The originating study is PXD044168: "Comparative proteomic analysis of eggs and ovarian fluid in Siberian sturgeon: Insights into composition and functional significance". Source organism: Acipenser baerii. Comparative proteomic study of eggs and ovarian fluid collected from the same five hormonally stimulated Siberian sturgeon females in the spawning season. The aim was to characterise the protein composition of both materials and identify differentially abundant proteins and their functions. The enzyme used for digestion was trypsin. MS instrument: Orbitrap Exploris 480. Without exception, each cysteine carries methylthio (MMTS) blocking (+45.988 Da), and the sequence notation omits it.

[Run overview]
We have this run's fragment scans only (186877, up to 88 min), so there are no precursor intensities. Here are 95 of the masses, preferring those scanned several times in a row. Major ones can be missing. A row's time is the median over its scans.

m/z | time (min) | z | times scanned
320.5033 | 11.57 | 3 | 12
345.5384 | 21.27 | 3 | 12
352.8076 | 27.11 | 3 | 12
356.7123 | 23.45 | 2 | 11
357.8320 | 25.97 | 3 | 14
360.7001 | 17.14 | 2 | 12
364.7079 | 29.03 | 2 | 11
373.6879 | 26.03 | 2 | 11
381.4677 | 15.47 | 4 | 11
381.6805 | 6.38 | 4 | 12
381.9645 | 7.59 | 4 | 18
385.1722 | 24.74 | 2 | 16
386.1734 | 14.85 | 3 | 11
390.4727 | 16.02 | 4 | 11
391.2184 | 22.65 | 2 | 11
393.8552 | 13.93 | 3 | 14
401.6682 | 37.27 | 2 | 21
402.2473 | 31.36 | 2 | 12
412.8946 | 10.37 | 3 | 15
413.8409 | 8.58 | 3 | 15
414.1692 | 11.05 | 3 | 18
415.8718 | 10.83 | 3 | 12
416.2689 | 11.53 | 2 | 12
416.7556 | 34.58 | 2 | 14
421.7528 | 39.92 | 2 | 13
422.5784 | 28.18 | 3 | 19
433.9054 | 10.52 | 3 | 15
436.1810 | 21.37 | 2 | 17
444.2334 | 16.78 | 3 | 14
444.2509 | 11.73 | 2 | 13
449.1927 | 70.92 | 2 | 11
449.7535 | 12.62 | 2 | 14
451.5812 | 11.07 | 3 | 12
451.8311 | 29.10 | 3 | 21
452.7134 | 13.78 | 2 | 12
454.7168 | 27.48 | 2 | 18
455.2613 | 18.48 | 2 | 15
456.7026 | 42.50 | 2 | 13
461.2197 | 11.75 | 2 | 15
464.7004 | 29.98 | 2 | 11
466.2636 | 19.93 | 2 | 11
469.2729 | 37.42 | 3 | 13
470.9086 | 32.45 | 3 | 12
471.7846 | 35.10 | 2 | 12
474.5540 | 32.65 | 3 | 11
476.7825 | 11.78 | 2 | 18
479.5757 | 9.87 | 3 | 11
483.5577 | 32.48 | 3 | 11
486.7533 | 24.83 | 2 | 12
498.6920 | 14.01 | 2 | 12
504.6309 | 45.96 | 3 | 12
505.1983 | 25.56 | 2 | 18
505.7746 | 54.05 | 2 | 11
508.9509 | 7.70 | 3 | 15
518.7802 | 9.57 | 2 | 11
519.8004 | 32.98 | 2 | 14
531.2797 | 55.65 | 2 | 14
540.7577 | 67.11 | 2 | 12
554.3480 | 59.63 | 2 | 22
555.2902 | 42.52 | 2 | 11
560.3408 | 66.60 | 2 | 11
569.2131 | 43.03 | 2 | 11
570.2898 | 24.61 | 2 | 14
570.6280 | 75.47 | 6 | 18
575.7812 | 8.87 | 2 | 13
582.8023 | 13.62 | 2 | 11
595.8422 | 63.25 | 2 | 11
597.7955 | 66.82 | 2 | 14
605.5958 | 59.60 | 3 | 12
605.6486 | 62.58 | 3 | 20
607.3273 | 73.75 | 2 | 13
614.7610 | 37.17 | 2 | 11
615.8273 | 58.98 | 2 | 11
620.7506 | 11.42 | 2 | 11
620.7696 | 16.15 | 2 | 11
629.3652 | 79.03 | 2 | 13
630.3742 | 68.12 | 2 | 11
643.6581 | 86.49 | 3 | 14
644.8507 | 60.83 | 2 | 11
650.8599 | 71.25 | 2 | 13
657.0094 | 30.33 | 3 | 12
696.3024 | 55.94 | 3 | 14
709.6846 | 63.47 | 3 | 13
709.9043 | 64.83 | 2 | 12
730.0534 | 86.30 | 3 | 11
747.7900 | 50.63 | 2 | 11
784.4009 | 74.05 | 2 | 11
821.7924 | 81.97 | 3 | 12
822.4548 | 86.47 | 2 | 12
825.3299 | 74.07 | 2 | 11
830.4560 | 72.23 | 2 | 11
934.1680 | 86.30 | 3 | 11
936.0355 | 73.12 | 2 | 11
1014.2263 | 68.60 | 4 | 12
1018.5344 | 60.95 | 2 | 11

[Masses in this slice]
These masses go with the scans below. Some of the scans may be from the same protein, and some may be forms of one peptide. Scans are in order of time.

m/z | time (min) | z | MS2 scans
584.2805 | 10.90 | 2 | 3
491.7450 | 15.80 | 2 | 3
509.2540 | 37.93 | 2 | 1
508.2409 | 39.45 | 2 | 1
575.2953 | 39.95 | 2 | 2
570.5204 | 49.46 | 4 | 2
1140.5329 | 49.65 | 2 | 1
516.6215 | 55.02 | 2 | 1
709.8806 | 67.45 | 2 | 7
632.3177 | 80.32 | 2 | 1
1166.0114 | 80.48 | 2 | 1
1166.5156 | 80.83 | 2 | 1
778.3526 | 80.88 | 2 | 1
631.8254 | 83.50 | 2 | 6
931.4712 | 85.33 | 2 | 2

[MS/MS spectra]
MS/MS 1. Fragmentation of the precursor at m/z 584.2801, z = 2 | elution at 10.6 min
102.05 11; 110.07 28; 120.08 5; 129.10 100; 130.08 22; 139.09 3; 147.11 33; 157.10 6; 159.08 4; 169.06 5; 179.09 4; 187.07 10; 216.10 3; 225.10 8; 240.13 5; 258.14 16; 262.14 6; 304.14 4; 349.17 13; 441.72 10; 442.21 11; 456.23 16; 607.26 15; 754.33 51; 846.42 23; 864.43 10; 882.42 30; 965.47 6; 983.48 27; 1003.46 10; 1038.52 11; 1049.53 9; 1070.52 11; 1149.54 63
Candidate peptides: {"EGVKFEESDK": 0.99}
From: Endoplasmin (EOD39_4574, A0A444UI11, Acipenser ruthenus)
Matched peaks: 102.05 a1, 120.08 Imm-F, 129.10 y1-H2O, 130.08 y1-NH3, 147.11 y1, 157.10 GV internal, 159.08 a2, 169.06 b2-H2O, 187.07 b2, 258.14 a3, 262.14 y2, 349.17 y3, 441.72 y7^2, 442.21 y7^2 13C, 607.26 y5, 754.33 y6, 882.42 y7, 1038.52 y9

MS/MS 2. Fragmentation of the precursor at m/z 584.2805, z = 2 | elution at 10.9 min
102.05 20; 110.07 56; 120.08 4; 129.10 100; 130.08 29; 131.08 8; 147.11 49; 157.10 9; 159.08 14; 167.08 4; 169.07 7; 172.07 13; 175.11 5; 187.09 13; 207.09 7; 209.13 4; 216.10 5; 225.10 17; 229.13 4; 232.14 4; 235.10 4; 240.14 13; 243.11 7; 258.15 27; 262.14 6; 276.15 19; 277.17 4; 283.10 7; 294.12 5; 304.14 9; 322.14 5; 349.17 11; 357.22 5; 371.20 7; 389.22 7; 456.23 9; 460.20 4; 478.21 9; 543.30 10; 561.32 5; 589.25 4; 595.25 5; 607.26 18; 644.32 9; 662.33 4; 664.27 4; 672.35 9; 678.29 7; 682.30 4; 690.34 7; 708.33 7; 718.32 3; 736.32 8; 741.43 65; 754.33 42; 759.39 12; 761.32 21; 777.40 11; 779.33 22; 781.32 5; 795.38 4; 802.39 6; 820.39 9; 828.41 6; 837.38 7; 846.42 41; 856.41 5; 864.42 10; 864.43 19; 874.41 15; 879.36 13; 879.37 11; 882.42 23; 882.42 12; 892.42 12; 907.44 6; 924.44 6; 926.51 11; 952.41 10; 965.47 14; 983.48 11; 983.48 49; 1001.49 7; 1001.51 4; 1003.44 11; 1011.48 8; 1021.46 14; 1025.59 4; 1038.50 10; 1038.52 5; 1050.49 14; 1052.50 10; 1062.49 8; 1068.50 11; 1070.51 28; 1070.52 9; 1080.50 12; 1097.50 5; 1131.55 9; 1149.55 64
The same precursor as scan 1 and at about the same time. The peaks in common include scan 1's y1, y2, y3, y5, y6, y7 and y9.
Candidate peptides: {"EGVKFEESDK": 0.99}
From: Endoplasmin (EOD39_4574, A0A444UI11, Acipenser ruthenus)
Matched peaks: 102.05 a1, 120.08 Imm-F, 129.10 y1-H2O, 147.11 y1, 159.08 a2, 258.15 a3, 262.14 y2, 304.14 y5^2, 349.17 y3, 460.20 y4-H2O, 478.21 y4, 543.30 b5-H2O, 589.25 y5-H2O, 607.26 y5, 690.34 b6, 736.32 y6-H2O, 754.33 y6, 864.42 y7-H2O, 882.42 y7, 1003.44 b9-H2O, 1021.46 b9, 1038.52 y9

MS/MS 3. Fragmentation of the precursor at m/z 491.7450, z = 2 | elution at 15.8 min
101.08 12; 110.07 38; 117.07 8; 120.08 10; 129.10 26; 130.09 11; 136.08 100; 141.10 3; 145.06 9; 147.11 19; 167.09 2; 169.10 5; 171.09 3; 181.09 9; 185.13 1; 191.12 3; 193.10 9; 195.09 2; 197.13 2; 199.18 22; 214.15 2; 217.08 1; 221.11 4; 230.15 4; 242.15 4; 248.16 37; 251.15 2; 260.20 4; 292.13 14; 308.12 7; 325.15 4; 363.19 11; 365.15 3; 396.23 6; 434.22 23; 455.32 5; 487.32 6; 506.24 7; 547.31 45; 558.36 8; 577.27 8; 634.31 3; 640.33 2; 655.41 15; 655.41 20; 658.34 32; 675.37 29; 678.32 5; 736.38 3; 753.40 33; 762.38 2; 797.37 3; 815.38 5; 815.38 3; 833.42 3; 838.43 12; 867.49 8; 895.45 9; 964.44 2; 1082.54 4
Candidate peptides: {"SGYQLADTK": 0.99}
From: Endoplasmin (EOD39_4574, A0A444UI11, Acipenser ruthenus)
Matched peaks: 117.07 a2, 130.09 y1-NH3, 136.08 Imm-Y, 145.06 b2, 185.13 LA internal, 217.08 DT internal, 230.15 y2-H2O, 248.16 y2, 292.13 YQ internal, 308.12 b3, 363.19 y3, 434.22 y4, 547.31 y5, 658.34 y6-NH3, 675.37 y6, 838.43 y7, 895.45 y8

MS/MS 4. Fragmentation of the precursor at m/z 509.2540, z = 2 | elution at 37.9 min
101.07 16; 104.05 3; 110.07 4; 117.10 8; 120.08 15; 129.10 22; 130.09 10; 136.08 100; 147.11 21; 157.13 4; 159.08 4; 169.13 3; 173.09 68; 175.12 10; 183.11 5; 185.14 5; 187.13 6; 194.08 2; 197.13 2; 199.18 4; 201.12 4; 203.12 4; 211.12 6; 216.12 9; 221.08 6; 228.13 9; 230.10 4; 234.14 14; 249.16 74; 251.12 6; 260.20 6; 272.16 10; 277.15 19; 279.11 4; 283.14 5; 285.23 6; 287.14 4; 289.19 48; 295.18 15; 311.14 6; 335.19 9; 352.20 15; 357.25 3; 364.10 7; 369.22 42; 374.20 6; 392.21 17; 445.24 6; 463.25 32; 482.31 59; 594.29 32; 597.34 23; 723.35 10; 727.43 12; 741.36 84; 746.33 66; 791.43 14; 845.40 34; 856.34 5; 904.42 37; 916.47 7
Candidate peptides: {"IYFMAGTSK": 0.90}
From: Endoplasmin (EOD39_4574, A0A444UI11, Acipenser ruthenus)
Matched peaks: 104.05 Imm-M, 120.08 Imm-F, 130.09 y1-NH3, 136.08 Imm-Y, 147.11 y1, 234.14 y2, 277.15 b2, 283.14 YF-CO internal, 311.14 YF internal, 335.19 y3, 374.20 y4-H2O, 392.21 y4, 445.24 y5-H2O, 463.25 y5, 594.29 y6, 723.35 y7-H2O, 741.36 y7, 904.42 y8
Further peaks fit a co-eluting peptide: TAVCDIPPR [z=2] - 173.09 b2, 175.12 y1, 272.16 b3, 369.22 y3, 482.31 y4, 597.34 y5, 746.33 y6, 845.40 y7

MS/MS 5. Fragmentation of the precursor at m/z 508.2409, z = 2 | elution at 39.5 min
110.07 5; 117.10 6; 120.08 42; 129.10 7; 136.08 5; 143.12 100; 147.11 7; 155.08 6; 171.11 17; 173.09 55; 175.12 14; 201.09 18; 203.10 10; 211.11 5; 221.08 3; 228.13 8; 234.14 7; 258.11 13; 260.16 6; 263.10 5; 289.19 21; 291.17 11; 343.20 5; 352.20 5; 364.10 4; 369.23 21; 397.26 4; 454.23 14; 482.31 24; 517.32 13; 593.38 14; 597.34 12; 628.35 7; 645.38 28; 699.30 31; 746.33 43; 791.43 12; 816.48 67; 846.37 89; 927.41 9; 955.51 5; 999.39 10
Candidate peptides: {"GIFDEYGSK": 0.80}
From: Endoplasmin (EOD39_4574, A0A444UI11, Acipenser ruthenus), if the peptide is right
Matched peaks: 120.08 Imm-F, 129.10 y1-H2O, 136.08 Imm-Y, 143.12 a2, 147.11 y1, 171.11 b2, 234.14 y2, 291.17 y3, 454.23 y4

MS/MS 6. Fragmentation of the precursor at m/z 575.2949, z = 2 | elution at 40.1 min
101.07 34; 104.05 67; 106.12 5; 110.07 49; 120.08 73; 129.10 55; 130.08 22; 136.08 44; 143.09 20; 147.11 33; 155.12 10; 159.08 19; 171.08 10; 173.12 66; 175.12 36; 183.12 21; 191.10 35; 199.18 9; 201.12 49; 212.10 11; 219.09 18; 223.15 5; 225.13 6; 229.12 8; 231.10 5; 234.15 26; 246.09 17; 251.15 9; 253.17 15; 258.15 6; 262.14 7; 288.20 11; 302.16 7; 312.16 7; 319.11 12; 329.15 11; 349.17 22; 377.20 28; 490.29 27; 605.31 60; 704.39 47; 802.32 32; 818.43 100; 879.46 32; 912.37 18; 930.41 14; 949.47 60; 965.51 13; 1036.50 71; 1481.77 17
Candidate peptides: {"LSMNVDLTEK": 0.99}
From: Endoplasmin (EOD39_4574, A0A444UI11, Acipenser ruthenus)
Matched peaks: 104.05 Imm-M, 129.10 y1-H2O, 147.11 y1, 201.12 b2, 258.15 y2-H2O, 329.15 NVD internal, 377.20 y3, 490.29 y4, 605.31 y5, 704.39 y6, 818.43 y7, 949.47 y8, 1036.50 y9

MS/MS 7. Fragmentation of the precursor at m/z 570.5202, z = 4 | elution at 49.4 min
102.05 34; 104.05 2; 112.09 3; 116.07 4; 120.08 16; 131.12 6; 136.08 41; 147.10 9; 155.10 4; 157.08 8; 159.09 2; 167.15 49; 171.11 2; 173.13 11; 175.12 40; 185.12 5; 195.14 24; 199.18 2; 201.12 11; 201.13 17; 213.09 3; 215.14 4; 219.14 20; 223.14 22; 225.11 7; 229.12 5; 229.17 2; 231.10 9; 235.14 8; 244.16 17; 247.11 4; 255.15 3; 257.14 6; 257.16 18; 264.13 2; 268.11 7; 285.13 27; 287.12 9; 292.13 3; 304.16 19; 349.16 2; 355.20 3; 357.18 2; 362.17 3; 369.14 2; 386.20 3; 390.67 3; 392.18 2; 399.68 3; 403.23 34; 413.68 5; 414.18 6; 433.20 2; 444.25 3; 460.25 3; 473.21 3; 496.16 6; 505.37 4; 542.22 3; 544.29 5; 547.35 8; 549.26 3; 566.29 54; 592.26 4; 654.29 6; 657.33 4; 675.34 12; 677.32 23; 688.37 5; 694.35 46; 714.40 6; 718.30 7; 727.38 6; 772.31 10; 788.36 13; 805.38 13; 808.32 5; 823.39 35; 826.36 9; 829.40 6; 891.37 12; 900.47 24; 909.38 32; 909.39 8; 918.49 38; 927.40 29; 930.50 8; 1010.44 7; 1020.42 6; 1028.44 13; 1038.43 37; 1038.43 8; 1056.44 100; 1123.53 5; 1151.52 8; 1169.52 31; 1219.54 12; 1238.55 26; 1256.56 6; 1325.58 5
Candidate peptides: {"FHTSHSETELSSLEQYVER": 0.99}
From: Endoplasmin (EOD39_4574, A0A444UI11, Acipenser ruthenus)
Matched peaks: 102.05 Imm-E, 112.09 Imm-R-NH3, 120.08 Imm-F, 136.08 Imm-Y, 175.12 y1, 213.09 ET-H2O internal, 231.10 ET internal, 257.14 a2, 264.13 QY-CO internal, 285.13 b2, 292.13 QY internal, 304.16 y2, 349.16 b6^2, 403.23 y3, 413.68 b7^2, 473.21 b4, 549.26 y4-NH3, 566.29 y4, 592.26 b5-H2O, 677.32 y5-NH3, 694.35 y5, 805.38 y6-H2O, 823.39 y6, 826.36 b7, 909.38 b8-H2O, 927.40 b8, 1028.44 a9, 1038.43 b9-H2O, 1056.44 b9, 1151.52 b10-H2O, 1169.52 b10, 1238.55 b11-H2O, 1256.56 b11, 1325.58 b12-H2O

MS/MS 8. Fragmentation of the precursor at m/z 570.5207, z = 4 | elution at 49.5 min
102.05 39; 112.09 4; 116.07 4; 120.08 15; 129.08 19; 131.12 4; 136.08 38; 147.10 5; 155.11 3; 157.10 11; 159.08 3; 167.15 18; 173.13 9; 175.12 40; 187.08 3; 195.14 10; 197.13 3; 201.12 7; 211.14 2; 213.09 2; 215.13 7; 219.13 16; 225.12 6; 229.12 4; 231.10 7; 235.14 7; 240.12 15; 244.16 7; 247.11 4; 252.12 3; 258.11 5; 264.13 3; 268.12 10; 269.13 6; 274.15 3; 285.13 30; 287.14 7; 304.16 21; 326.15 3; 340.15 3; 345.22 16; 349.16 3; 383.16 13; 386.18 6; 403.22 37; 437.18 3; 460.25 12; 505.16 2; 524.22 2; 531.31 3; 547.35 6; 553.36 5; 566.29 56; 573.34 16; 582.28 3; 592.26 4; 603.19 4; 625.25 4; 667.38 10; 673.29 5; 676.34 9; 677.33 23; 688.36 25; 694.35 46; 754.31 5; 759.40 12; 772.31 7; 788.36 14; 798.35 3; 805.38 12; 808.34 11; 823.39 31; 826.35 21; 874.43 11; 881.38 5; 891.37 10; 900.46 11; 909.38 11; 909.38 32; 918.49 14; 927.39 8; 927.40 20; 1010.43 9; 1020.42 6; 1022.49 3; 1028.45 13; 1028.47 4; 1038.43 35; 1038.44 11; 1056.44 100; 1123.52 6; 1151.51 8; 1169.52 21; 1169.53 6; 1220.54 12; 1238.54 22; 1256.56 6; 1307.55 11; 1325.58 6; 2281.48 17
Same precursor as scan 7 and at about the same time. Shared peaks include scan 7's b9, b10, b11, y1, y2, y4, y5 and y6.
Candidate peptides: {"FHTSHSETELSSLEQYVER": 0.99}
From: Endoplasmin (EOD39_4574, A0A444UI11, Acipenser ruthenus)
Matched peaks: 102.05 Imm-E, 112.09 Imm-R-NH3, 120.08 Imm-F, 136.08 Imm-Y, 173.13 LS-CO internal, 175.12 y1, 201.12 LS internal, 213.09 ET-H2O internal, 229.12 VE internal, 231.10 ET internal, 285.13 b2, 287.14 y2-NH3, 304.16 y2, 326.15 HTS internal, 349.16 b6^2, 386.18 b3, 566.29 y4, 592.26 b5-H2O, 676.34 y5-H2O, 677.33 y5-NH3, 694.35 y5, 798.35 a7, 805.38 y6-H2O, 808.34 b7-H2O, 823.39 y6, 826.35 b7, 909.38 b8-H2O, 927.40 b8, 1028.45 a9, 1038.43 b9-H2O, 1056.44 b9, 1151.51 b10-H2O, 1169.52 b10, 1238.54 b11-H2O, 1256.56 b11, 1325.58 b12-H2O

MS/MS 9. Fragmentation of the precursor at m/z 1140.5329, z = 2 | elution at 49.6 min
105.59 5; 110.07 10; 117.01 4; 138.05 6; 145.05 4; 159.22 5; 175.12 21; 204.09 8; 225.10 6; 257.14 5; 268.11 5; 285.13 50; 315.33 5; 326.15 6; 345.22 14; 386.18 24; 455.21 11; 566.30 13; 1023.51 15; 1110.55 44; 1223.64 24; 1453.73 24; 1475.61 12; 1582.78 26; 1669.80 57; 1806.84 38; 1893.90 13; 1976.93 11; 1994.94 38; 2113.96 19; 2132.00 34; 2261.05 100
Candidate peptides: {"FHTSHSETELSSLEQYVER as its M+1 isotope": 0.99}
From: Endoplasmin (EOD39_4574, A0A444UI11, Acipenser ruthenus)
Matched peaks: 110.07 Imm-H, 175.12 y1, 225.10 SH internal, 257.14 a2, 285.13 b2, 326.15 HTS internal, 386.18 b3, 455.21 b4-H2O, 566.30 y4, 1023.51 y8, 1110.55 y9, 1223.64 y10, 1453.73 y12, 1582.78 y13, 1669.80 y14, 1806.84 y15, 1893.90 y16, 1976.93 y17-H2O, 1994.94 y17, 2113.96 y18-H2O, 2132.00 y18

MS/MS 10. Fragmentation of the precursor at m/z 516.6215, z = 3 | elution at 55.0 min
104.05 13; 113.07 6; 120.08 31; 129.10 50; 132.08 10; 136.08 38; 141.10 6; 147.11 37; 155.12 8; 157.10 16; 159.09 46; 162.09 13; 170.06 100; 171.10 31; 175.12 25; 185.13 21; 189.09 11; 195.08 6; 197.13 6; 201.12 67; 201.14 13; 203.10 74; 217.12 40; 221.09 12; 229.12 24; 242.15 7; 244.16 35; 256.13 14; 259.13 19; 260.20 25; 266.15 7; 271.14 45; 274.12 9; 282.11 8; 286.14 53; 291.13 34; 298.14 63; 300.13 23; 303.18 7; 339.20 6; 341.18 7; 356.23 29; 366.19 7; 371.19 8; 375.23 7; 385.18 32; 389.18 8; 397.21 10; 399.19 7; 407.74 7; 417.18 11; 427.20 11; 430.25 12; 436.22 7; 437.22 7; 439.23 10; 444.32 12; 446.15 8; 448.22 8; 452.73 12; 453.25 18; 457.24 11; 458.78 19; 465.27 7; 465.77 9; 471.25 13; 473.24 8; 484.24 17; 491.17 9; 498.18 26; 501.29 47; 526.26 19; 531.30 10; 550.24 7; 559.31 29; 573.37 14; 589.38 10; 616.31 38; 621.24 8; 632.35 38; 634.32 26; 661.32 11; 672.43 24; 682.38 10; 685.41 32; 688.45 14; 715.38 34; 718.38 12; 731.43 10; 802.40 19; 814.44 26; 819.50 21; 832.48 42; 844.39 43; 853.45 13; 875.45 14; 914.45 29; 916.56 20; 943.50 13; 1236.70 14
Candidate peptides: {"KEAQSSPFVEALLK as its M+1 isotope": 0.90}
From: Endoplasmin (EOD39_4574, A0A444UI11, Acipenser ruthenus)
Matched peaks: 120.08 Imm-F, 147.11 y1, 260.20 y2, 439.23 b4-H2O, 444.32 y4, 457.24 b4, 458.78 y8^2, 526.26 b5-H2O, 573.37 y5, 672.43 y6, 819.50 y7, 916.56 y8

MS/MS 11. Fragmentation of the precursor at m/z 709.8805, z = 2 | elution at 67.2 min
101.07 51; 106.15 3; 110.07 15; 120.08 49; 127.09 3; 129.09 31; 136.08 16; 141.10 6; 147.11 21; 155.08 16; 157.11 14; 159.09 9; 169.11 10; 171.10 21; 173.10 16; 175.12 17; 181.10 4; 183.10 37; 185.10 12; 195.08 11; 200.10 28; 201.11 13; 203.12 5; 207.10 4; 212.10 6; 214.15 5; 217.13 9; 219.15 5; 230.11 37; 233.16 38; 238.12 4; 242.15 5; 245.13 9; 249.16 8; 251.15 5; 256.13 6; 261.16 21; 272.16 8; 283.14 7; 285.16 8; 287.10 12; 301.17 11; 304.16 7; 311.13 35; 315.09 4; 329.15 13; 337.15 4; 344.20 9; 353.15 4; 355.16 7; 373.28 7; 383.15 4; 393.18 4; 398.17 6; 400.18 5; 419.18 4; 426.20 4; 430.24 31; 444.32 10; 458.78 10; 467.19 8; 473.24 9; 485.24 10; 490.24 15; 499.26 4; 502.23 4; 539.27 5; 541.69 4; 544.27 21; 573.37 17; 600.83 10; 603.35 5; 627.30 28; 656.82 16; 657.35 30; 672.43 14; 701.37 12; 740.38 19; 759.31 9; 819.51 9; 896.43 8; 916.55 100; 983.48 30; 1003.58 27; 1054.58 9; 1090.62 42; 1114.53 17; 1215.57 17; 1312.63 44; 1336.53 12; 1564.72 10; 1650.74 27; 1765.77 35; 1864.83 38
Candidate peptides: {"EAQSSPFVEALLK": 0.99}
From: Endoplasmin (EOD39_4574, A0A444UI11, Acipenser ruthenus)
Matched peaks: 101.07 Imm-Q, 120.08 Imm-F, 147.11 y1, 311.13 b3-H2O, 329.15 b3, 344.20 PFV internal, 373.28 y3, 398.17 b4-H2O, 400.18 QSSP internal, 444.32 y4, 458.78 y8^2, 473.24 PFVE internal, 573.37 y5, 600.83 y11-H2O^2, 672.43 y6, 701.37 precursor-NH3^2, 819.51 y7, 916.55 y8, 1003.58 y9, 1090.62 y10

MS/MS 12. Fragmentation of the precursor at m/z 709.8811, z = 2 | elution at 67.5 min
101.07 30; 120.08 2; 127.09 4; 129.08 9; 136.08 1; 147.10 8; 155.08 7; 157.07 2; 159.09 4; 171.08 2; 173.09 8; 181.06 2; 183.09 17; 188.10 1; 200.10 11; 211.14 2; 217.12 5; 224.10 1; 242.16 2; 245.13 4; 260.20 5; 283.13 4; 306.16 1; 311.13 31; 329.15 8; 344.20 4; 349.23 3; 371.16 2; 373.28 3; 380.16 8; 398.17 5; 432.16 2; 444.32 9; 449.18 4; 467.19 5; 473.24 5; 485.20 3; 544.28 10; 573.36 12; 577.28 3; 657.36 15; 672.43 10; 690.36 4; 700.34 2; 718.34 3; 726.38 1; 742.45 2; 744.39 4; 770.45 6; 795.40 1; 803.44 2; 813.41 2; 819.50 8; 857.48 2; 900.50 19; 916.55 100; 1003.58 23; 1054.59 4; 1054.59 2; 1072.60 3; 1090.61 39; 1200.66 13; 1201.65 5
Same precursor as scan 11 and at about the same time. Recurring here: that scan's y3, y4, y5, y6, y7, y8, y9 and y10.
Candidate peptides: {"EAQSSPFVEALLK": 0.99}
From: Endoplasmin (EOD39_4574, A0A444UI11, Acipenser ruthenus)
Matched peaks: 101.07 Imm-Q, 120.08 Imm-F, 173.09 a2, 200.10 AQ internal, 245.13 PF internal, 260.20 y2, 311.13 b3-H2O, 329.15 b3, 344.20 PFV internal, 373.28 y3, 398.17 b4-H2O, 444.32 y4, 473.24 PFVE internal, 485.20 b5-H2O, 544.28 PFVEA internal, 573.36 y5, 657.36 PFVEAL internal, 672.43 y6, 819.50 y7, 916.55 y8, 1003.58 y9, 1072.60 y10-H2O, 1090.61 y10, 1200.66 y11-H2O, 1201.65 y11-NH3

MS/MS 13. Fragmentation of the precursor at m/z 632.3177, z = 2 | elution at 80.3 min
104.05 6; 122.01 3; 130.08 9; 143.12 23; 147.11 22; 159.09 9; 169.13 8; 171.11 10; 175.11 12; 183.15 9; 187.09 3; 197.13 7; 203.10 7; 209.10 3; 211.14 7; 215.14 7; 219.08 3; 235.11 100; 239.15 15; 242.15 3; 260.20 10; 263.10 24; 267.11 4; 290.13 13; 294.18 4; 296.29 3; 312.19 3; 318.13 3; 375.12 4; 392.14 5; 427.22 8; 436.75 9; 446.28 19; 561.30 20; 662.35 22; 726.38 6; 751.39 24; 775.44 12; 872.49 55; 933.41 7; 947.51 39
Candidate peptides: {"DFEPLTN(+0.98)WLK": 0.99}
From: Endoplasmin (EOD39_4574, A0A444UI11, Acipenser ruthenus)
Matched peaks: 130.08 y1-NH3, 159.09 Imm-W, 183.15 PL-CO internal, 197.13 LT-H2O internal, 211.14 PL internal, 215.14 LT internal, 235.11 a2, 260.20 y2, 263.10 b2, 294.18 PLT-H2O internal, 312.19 PLT internal, 392.14 b3, 427.22 PLTN(+0.98) internal, 436.75 y7^2, 446.28 y3, 561.30 y4, 662.35 y5, 726.38 PLTN(+0.98)WL internal, 775.44 y6, 872.49 y7

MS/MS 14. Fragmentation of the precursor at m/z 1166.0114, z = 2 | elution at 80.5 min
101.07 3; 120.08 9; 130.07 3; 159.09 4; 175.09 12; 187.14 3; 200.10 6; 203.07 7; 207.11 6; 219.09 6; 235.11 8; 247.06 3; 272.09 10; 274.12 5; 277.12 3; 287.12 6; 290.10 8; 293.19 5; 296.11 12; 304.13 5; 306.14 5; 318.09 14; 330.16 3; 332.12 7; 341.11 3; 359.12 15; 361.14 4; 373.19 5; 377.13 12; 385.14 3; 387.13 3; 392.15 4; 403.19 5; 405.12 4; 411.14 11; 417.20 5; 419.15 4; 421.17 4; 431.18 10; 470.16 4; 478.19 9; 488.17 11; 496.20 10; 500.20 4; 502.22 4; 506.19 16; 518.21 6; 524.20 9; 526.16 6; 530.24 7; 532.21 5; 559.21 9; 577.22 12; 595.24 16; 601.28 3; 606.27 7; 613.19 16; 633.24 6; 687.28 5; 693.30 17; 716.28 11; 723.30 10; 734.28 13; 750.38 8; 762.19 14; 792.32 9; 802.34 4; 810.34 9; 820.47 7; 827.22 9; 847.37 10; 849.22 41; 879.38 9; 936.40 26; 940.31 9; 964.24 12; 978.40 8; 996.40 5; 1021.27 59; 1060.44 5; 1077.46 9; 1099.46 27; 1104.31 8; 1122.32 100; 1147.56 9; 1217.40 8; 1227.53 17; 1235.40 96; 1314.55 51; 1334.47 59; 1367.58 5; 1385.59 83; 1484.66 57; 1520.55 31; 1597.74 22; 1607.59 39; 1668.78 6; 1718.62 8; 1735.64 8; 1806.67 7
Candidate peptides: {"LTDSPCALVASQYGWSGNMER": 0.99}
From: Endoplasmin (EOD39_4574, A0A444UI11, Acipenser ruthenus)
Matched peaks: 101.07 Imm-Q, 159.09 Imm-W, 187.14 a2, 318.09 PCA internal, 330.16 b3, 405.12 SPCA internal, 417.20 b4, 431.18 PCAL internal, 530.24 PCALV internal, 532.21 y4-NH3, 601.28 PCALVA internal, 606.27 y5, 693.30 y6, 716.28 b7-H2O, 734.28 b7, 847.37 b8, 879.38 y7, 936.40 y8, 1099.46 y9, 1227.53 y10, 1314.55 y11, 1367.58 y12-H2O, 1385.59 y12, 1484.66 y13, 1597.74 y14, 1668.78 y15
Further peaks fit a co-eluting peptide: SSDSFAQSWVITGDSCSDDCK [z=2] - 290.10 b3, 296.11 y2, 377.13 b4, 411.14 y3, 524.20 b5, 595.24 b6, 613.19 y5, 723.30 b7, 762.19 y6, 964.24 y8, 996.40 b9, 1021.27 y9, 1122.32 y10, 1235.40 y11, 1334.47 y12, 1520.55 y13, 1607.59 y14, 1735.64 y15, 1806.67 y16

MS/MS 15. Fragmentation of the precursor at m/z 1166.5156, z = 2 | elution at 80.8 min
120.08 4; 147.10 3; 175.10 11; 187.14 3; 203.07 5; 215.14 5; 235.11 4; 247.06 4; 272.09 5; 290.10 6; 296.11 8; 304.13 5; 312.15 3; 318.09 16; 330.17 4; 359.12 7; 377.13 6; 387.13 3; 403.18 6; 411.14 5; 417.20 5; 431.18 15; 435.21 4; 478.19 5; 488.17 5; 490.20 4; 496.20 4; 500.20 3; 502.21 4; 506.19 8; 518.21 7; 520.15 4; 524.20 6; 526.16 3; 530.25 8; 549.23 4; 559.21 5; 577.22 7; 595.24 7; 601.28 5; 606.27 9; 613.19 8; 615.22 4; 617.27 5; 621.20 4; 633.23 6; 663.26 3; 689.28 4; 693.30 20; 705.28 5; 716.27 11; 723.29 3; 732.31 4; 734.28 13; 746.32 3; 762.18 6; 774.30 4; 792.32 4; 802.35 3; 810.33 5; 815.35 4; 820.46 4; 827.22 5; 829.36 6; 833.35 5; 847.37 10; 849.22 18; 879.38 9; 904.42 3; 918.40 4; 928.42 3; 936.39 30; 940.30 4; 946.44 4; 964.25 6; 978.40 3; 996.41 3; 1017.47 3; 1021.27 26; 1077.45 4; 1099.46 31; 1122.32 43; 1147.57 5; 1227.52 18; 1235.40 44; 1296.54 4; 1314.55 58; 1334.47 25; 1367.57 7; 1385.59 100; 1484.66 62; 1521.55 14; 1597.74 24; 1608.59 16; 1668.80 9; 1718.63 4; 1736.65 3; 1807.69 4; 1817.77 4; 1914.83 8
Candidate peptides: {"LTDSPCALVASQYGWSGNMER as its M+1 isotope": 0.99}
From: Endoplasmin (EOD39_4574, A0A444UI11, Acipenser ruthenus)
Matched peaks: 187.14 a2, 203.07 DS internal, 215.14 b2, 247.06 PC internal, 312.15 b3-H2O, 318.09 PCA internal, 330.17 b3, 417.20 b4, 431.18 PCAL internal, 435.21 y3, 530.25 PCALV internal, 606.27 y5, 663.26 b6, 693.30 y6, 716.27 b7-H2O, 734.28 b7, 829.36 b8-H2O, 847.37 b8, 879.38 y7, 928.42 b9-H2O, 936.39 y8, 946.44 b9, 1017.47 b10, 1099.46 y9, 1227.52 y10, 1296.54 y11-H2O, 1314.55 y11, 1367.57 y12-H2O, 1385.59 y12, 1484.66 y13, 1597.74 y14, 1668.80 y15, 1817.77 y16, 1914.83 y17

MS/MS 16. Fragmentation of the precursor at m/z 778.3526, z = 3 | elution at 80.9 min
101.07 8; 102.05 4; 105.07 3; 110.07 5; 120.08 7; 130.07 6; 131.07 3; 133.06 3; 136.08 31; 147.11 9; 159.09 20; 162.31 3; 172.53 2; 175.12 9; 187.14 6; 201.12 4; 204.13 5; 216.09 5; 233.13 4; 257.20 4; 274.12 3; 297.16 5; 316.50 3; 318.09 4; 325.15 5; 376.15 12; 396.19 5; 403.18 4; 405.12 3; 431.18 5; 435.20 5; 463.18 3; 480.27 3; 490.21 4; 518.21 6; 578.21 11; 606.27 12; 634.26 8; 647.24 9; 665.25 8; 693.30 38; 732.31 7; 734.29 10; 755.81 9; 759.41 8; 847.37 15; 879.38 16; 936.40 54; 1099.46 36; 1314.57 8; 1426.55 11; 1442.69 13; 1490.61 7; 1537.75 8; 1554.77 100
Candidate peptides: {"LTDSPCALVASQYGWSGNMER as its M+2 isotope": 0.90}
From: Endoplasmin (EOD39_4574, A0A444UI11, Acipenser ruthenus)
Matched peaks: 101.07 Imm-Q, 136.08 Imm-Y, 159.09 Imm-W, 175.12 y1, 187.14 a2, 274.12 WS internal, 318.09 PCA internal, 431.18 PCAL internal, 435.20 y3, 606.27 y5, 693.30 y6, 734.29 b7, 847.37 b8, 879.38 y7, 936.40 y8, 1099.46 y9, 1314.57 y11

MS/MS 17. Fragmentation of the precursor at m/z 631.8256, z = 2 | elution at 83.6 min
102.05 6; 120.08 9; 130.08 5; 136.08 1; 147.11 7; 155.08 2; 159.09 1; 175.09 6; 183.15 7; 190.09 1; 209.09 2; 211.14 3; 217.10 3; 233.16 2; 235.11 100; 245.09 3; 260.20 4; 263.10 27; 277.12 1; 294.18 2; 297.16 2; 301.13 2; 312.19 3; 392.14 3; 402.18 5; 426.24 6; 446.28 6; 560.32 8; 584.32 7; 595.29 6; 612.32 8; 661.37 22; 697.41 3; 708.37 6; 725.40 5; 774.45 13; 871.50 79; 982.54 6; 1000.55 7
Compared with scan 13, this peptide measures about 0.98 Da lighter. Shared peaks include scan 13's b2, b3, y2 and y3. Moved by the same mass: that scan's y4 to 560.32, y5 to 661.37, y6 to 774.45, y7 to 871.50.
Candidate peptides: {"DFEPLTNWLK": 0.99}
From: Endoplasmin (EOD39_4574, A0A444UI11, Acipenser ruthenus)
Matched peaks: 102.05 Imm-E, 120.08 Imm-F, 147.11 y1, 159.09 Imm-W, 183.15 PL-CO internal, 211.14 PL internal, 235.11 a2, 245.09 b2-H2O, 260.20 y2, 263.10 b2, 277.12 FE internal, 294.18 PLT-H2O internal, 301.13 NW internal, 312.19 PLT internal, 392.14 b3, 402.18 TNW internal, 426.24 PLTN internal, 446.28 y3, 560.32 y4, 612.32 PLTNW internal, 661.37 y5, 725.40 PLTNWL internal, 774.45 y6, 871.50 y7, 982.54 y8-H2O, 1000.55 y8

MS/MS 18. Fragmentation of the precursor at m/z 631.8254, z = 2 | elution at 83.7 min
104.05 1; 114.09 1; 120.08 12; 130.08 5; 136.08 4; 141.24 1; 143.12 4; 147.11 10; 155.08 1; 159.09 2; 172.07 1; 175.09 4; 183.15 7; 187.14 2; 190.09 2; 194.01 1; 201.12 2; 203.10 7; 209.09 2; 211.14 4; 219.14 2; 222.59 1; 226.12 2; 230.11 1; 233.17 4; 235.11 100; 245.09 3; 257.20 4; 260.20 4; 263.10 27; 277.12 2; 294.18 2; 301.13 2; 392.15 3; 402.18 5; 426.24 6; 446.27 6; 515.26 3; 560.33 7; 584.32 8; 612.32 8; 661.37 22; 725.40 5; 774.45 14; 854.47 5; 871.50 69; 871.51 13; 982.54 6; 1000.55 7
Same precursor as scan 17 and at about the same time. The peaks in common include scan 17's y1, y2, y3, y4, y5, y6, y7 and y8.
Candidate peptides: {"DFEPLTNWLK": 0.99}
From: Endoplasmin (EOD39_4574, A0A444UI11, Acipenser ruthenus)
Matched peaks: 120.08 Imm-F, 147.11 y1, 159.09 Imm-W, 183.15 PL-CO internal, 211.14 PL internal, 235.11 a2, 245.09 b2-H2O, 260.20 y2, 263.10 b2, 277.12 FE internal, 301.13 NW internal, 392.15 b3, 402.18 TNW internal, 426.24 PLTN internal, 446.27 y3, 515.26 LTNW internal, 560.33 y4, 612.32 PLTNW internal, 661.37 y5, 725.40 PLTNWL internal, 774.45 y6, 854.47 y7-NH3, 871.50 y7, 982.54 y8-H2O, 1000.55 y8

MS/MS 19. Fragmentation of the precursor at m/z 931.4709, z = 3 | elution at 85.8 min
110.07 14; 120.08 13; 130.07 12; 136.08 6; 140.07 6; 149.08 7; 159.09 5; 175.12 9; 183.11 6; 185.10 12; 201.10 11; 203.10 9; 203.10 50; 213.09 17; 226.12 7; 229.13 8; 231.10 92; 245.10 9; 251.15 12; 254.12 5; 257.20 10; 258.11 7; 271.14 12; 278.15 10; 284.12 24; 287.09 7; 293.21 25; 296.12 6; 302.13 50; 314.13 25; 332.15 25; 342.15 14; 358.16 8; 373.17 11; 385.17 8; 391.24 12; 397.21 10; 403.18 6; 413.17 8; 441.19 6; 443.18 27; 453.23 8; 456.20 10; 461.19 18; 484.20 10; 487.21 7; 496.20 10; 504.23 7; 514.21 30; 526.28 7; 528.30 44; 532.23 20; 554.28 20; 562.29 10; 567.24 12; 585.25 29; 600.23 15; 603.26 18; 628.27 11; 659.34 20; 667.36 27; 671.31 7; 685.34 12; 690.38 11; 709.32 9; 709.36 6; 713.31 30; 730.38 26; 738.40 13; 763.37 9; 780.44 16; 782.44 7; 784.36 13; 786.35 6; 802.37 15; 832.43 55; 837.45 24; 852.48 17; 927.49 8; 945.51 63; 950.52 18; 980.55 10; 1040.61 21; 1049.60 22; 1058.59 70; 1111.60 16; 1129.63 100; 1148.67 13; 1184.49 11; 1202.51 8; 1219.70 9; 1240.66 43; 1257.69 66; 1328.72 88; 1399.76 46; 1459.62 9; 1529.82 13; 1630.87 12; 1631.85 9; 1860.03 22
Candidate peptides: {"RVNENEDDQTAADLAVVLFETATLR as its M+2 isotope": 0.65, "RVN(+0.98)ENEDDQTAADLAVVLFETATLR as its M+1 isotope": 0.05, "RVNEN(+0.98)EDDQTAADLAVVLFETATLR as its M+1 isotope": 0.05}
The extra dalton could be deamidation or an isotope peak.
From: Endoplasmin (EOD39_4574, A0A444UI11, Acipenser ruthenus), if the peptide is right
Matched peaks (first sequence): 120.08 b2-NH3^2, 175.12 y1, 628.27 b11-NH3^2, 690.38 y6, 786.35 b14^2, 837.45 y7, 950.52 y8, 1049.60 y9, 1148.67 y10, 1184.49 b10-NH3, 1219.70 y11

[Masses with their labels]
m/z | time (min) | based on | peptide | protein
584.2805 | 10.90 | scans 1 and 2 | EGVKFEESDK | Endoplasmin (A0A444UI11)
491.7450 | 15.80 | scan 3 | SGYQLADTK | Endoplasmin (A0A444UI11)
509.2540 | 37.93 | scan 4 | IYFMAGTSK | Endoplasmin (A0A444UI11)
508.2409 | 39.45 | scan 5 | GIFDEYGSK (uncertain) | Endoplasmin (A0A444UI11), if the peptide is right
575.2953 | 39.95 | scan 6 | LSMNVDLTEK | Endoplasmin (A0A444UI11)
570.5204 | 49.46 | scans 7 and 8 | FHTSHSETELSSLEQYVER | Endoplasmin (A0A444UI11)
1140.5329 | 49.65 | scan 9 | FHTSHSETELSSLEQYVER as its M+1 isotope | Endoplasmin (A0A444UI11)
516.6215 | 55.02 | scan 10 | KEAQSSPFVEALLK as its M+1 isotope | Endoplasmin (A0A444UI11)
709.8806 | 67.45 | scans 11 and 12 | EAQSSPFVEALLK | Endoplasmin (A0A444UI11)
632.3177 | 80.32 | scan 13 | DFEPLTN(+0.98)WLK | Endoplasmin (A0A444UI11)
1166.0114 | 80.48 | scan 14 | LTDSPCALVASQYGWSGNMER | Endoplasmin (A0A444UI11)
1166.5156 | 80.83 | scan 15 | LTDSPCALVASQYGWSGNMER as its M+1 isotope | Endoplasmin (A0A444UI11)
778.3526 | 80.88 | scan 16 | LTDSPCALVASQYGWSGNMER as its M+2 isotope | Endoplasmin (A0A444UI11)
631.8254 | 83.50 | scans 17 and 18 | DFEPLTNWLK | Endoplasmin (A0A444UI11)
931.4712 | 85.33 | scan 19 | RVNENEDDQTAADLAVVLFETATLR as its M+2 isotope (uncertain) | Endoplasmin (A0A444UI11), if the peptide is right

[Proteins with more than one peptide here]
- Scans 1, 2, 3, 4, 6, 7, 8, 9, 10, 11, 12, 13, 14, 15, 16, 17 and 18: 9 peptides of Endoplasmin (EOD39_4574, A0A444UI11, Acipenser ruthenus). These scans cover residues 454-472, 480-502, 536-545, 556-565, 582-602, 667-675 and 687-696 of its 1148 residues. Scans 5 and 19 may belong here too.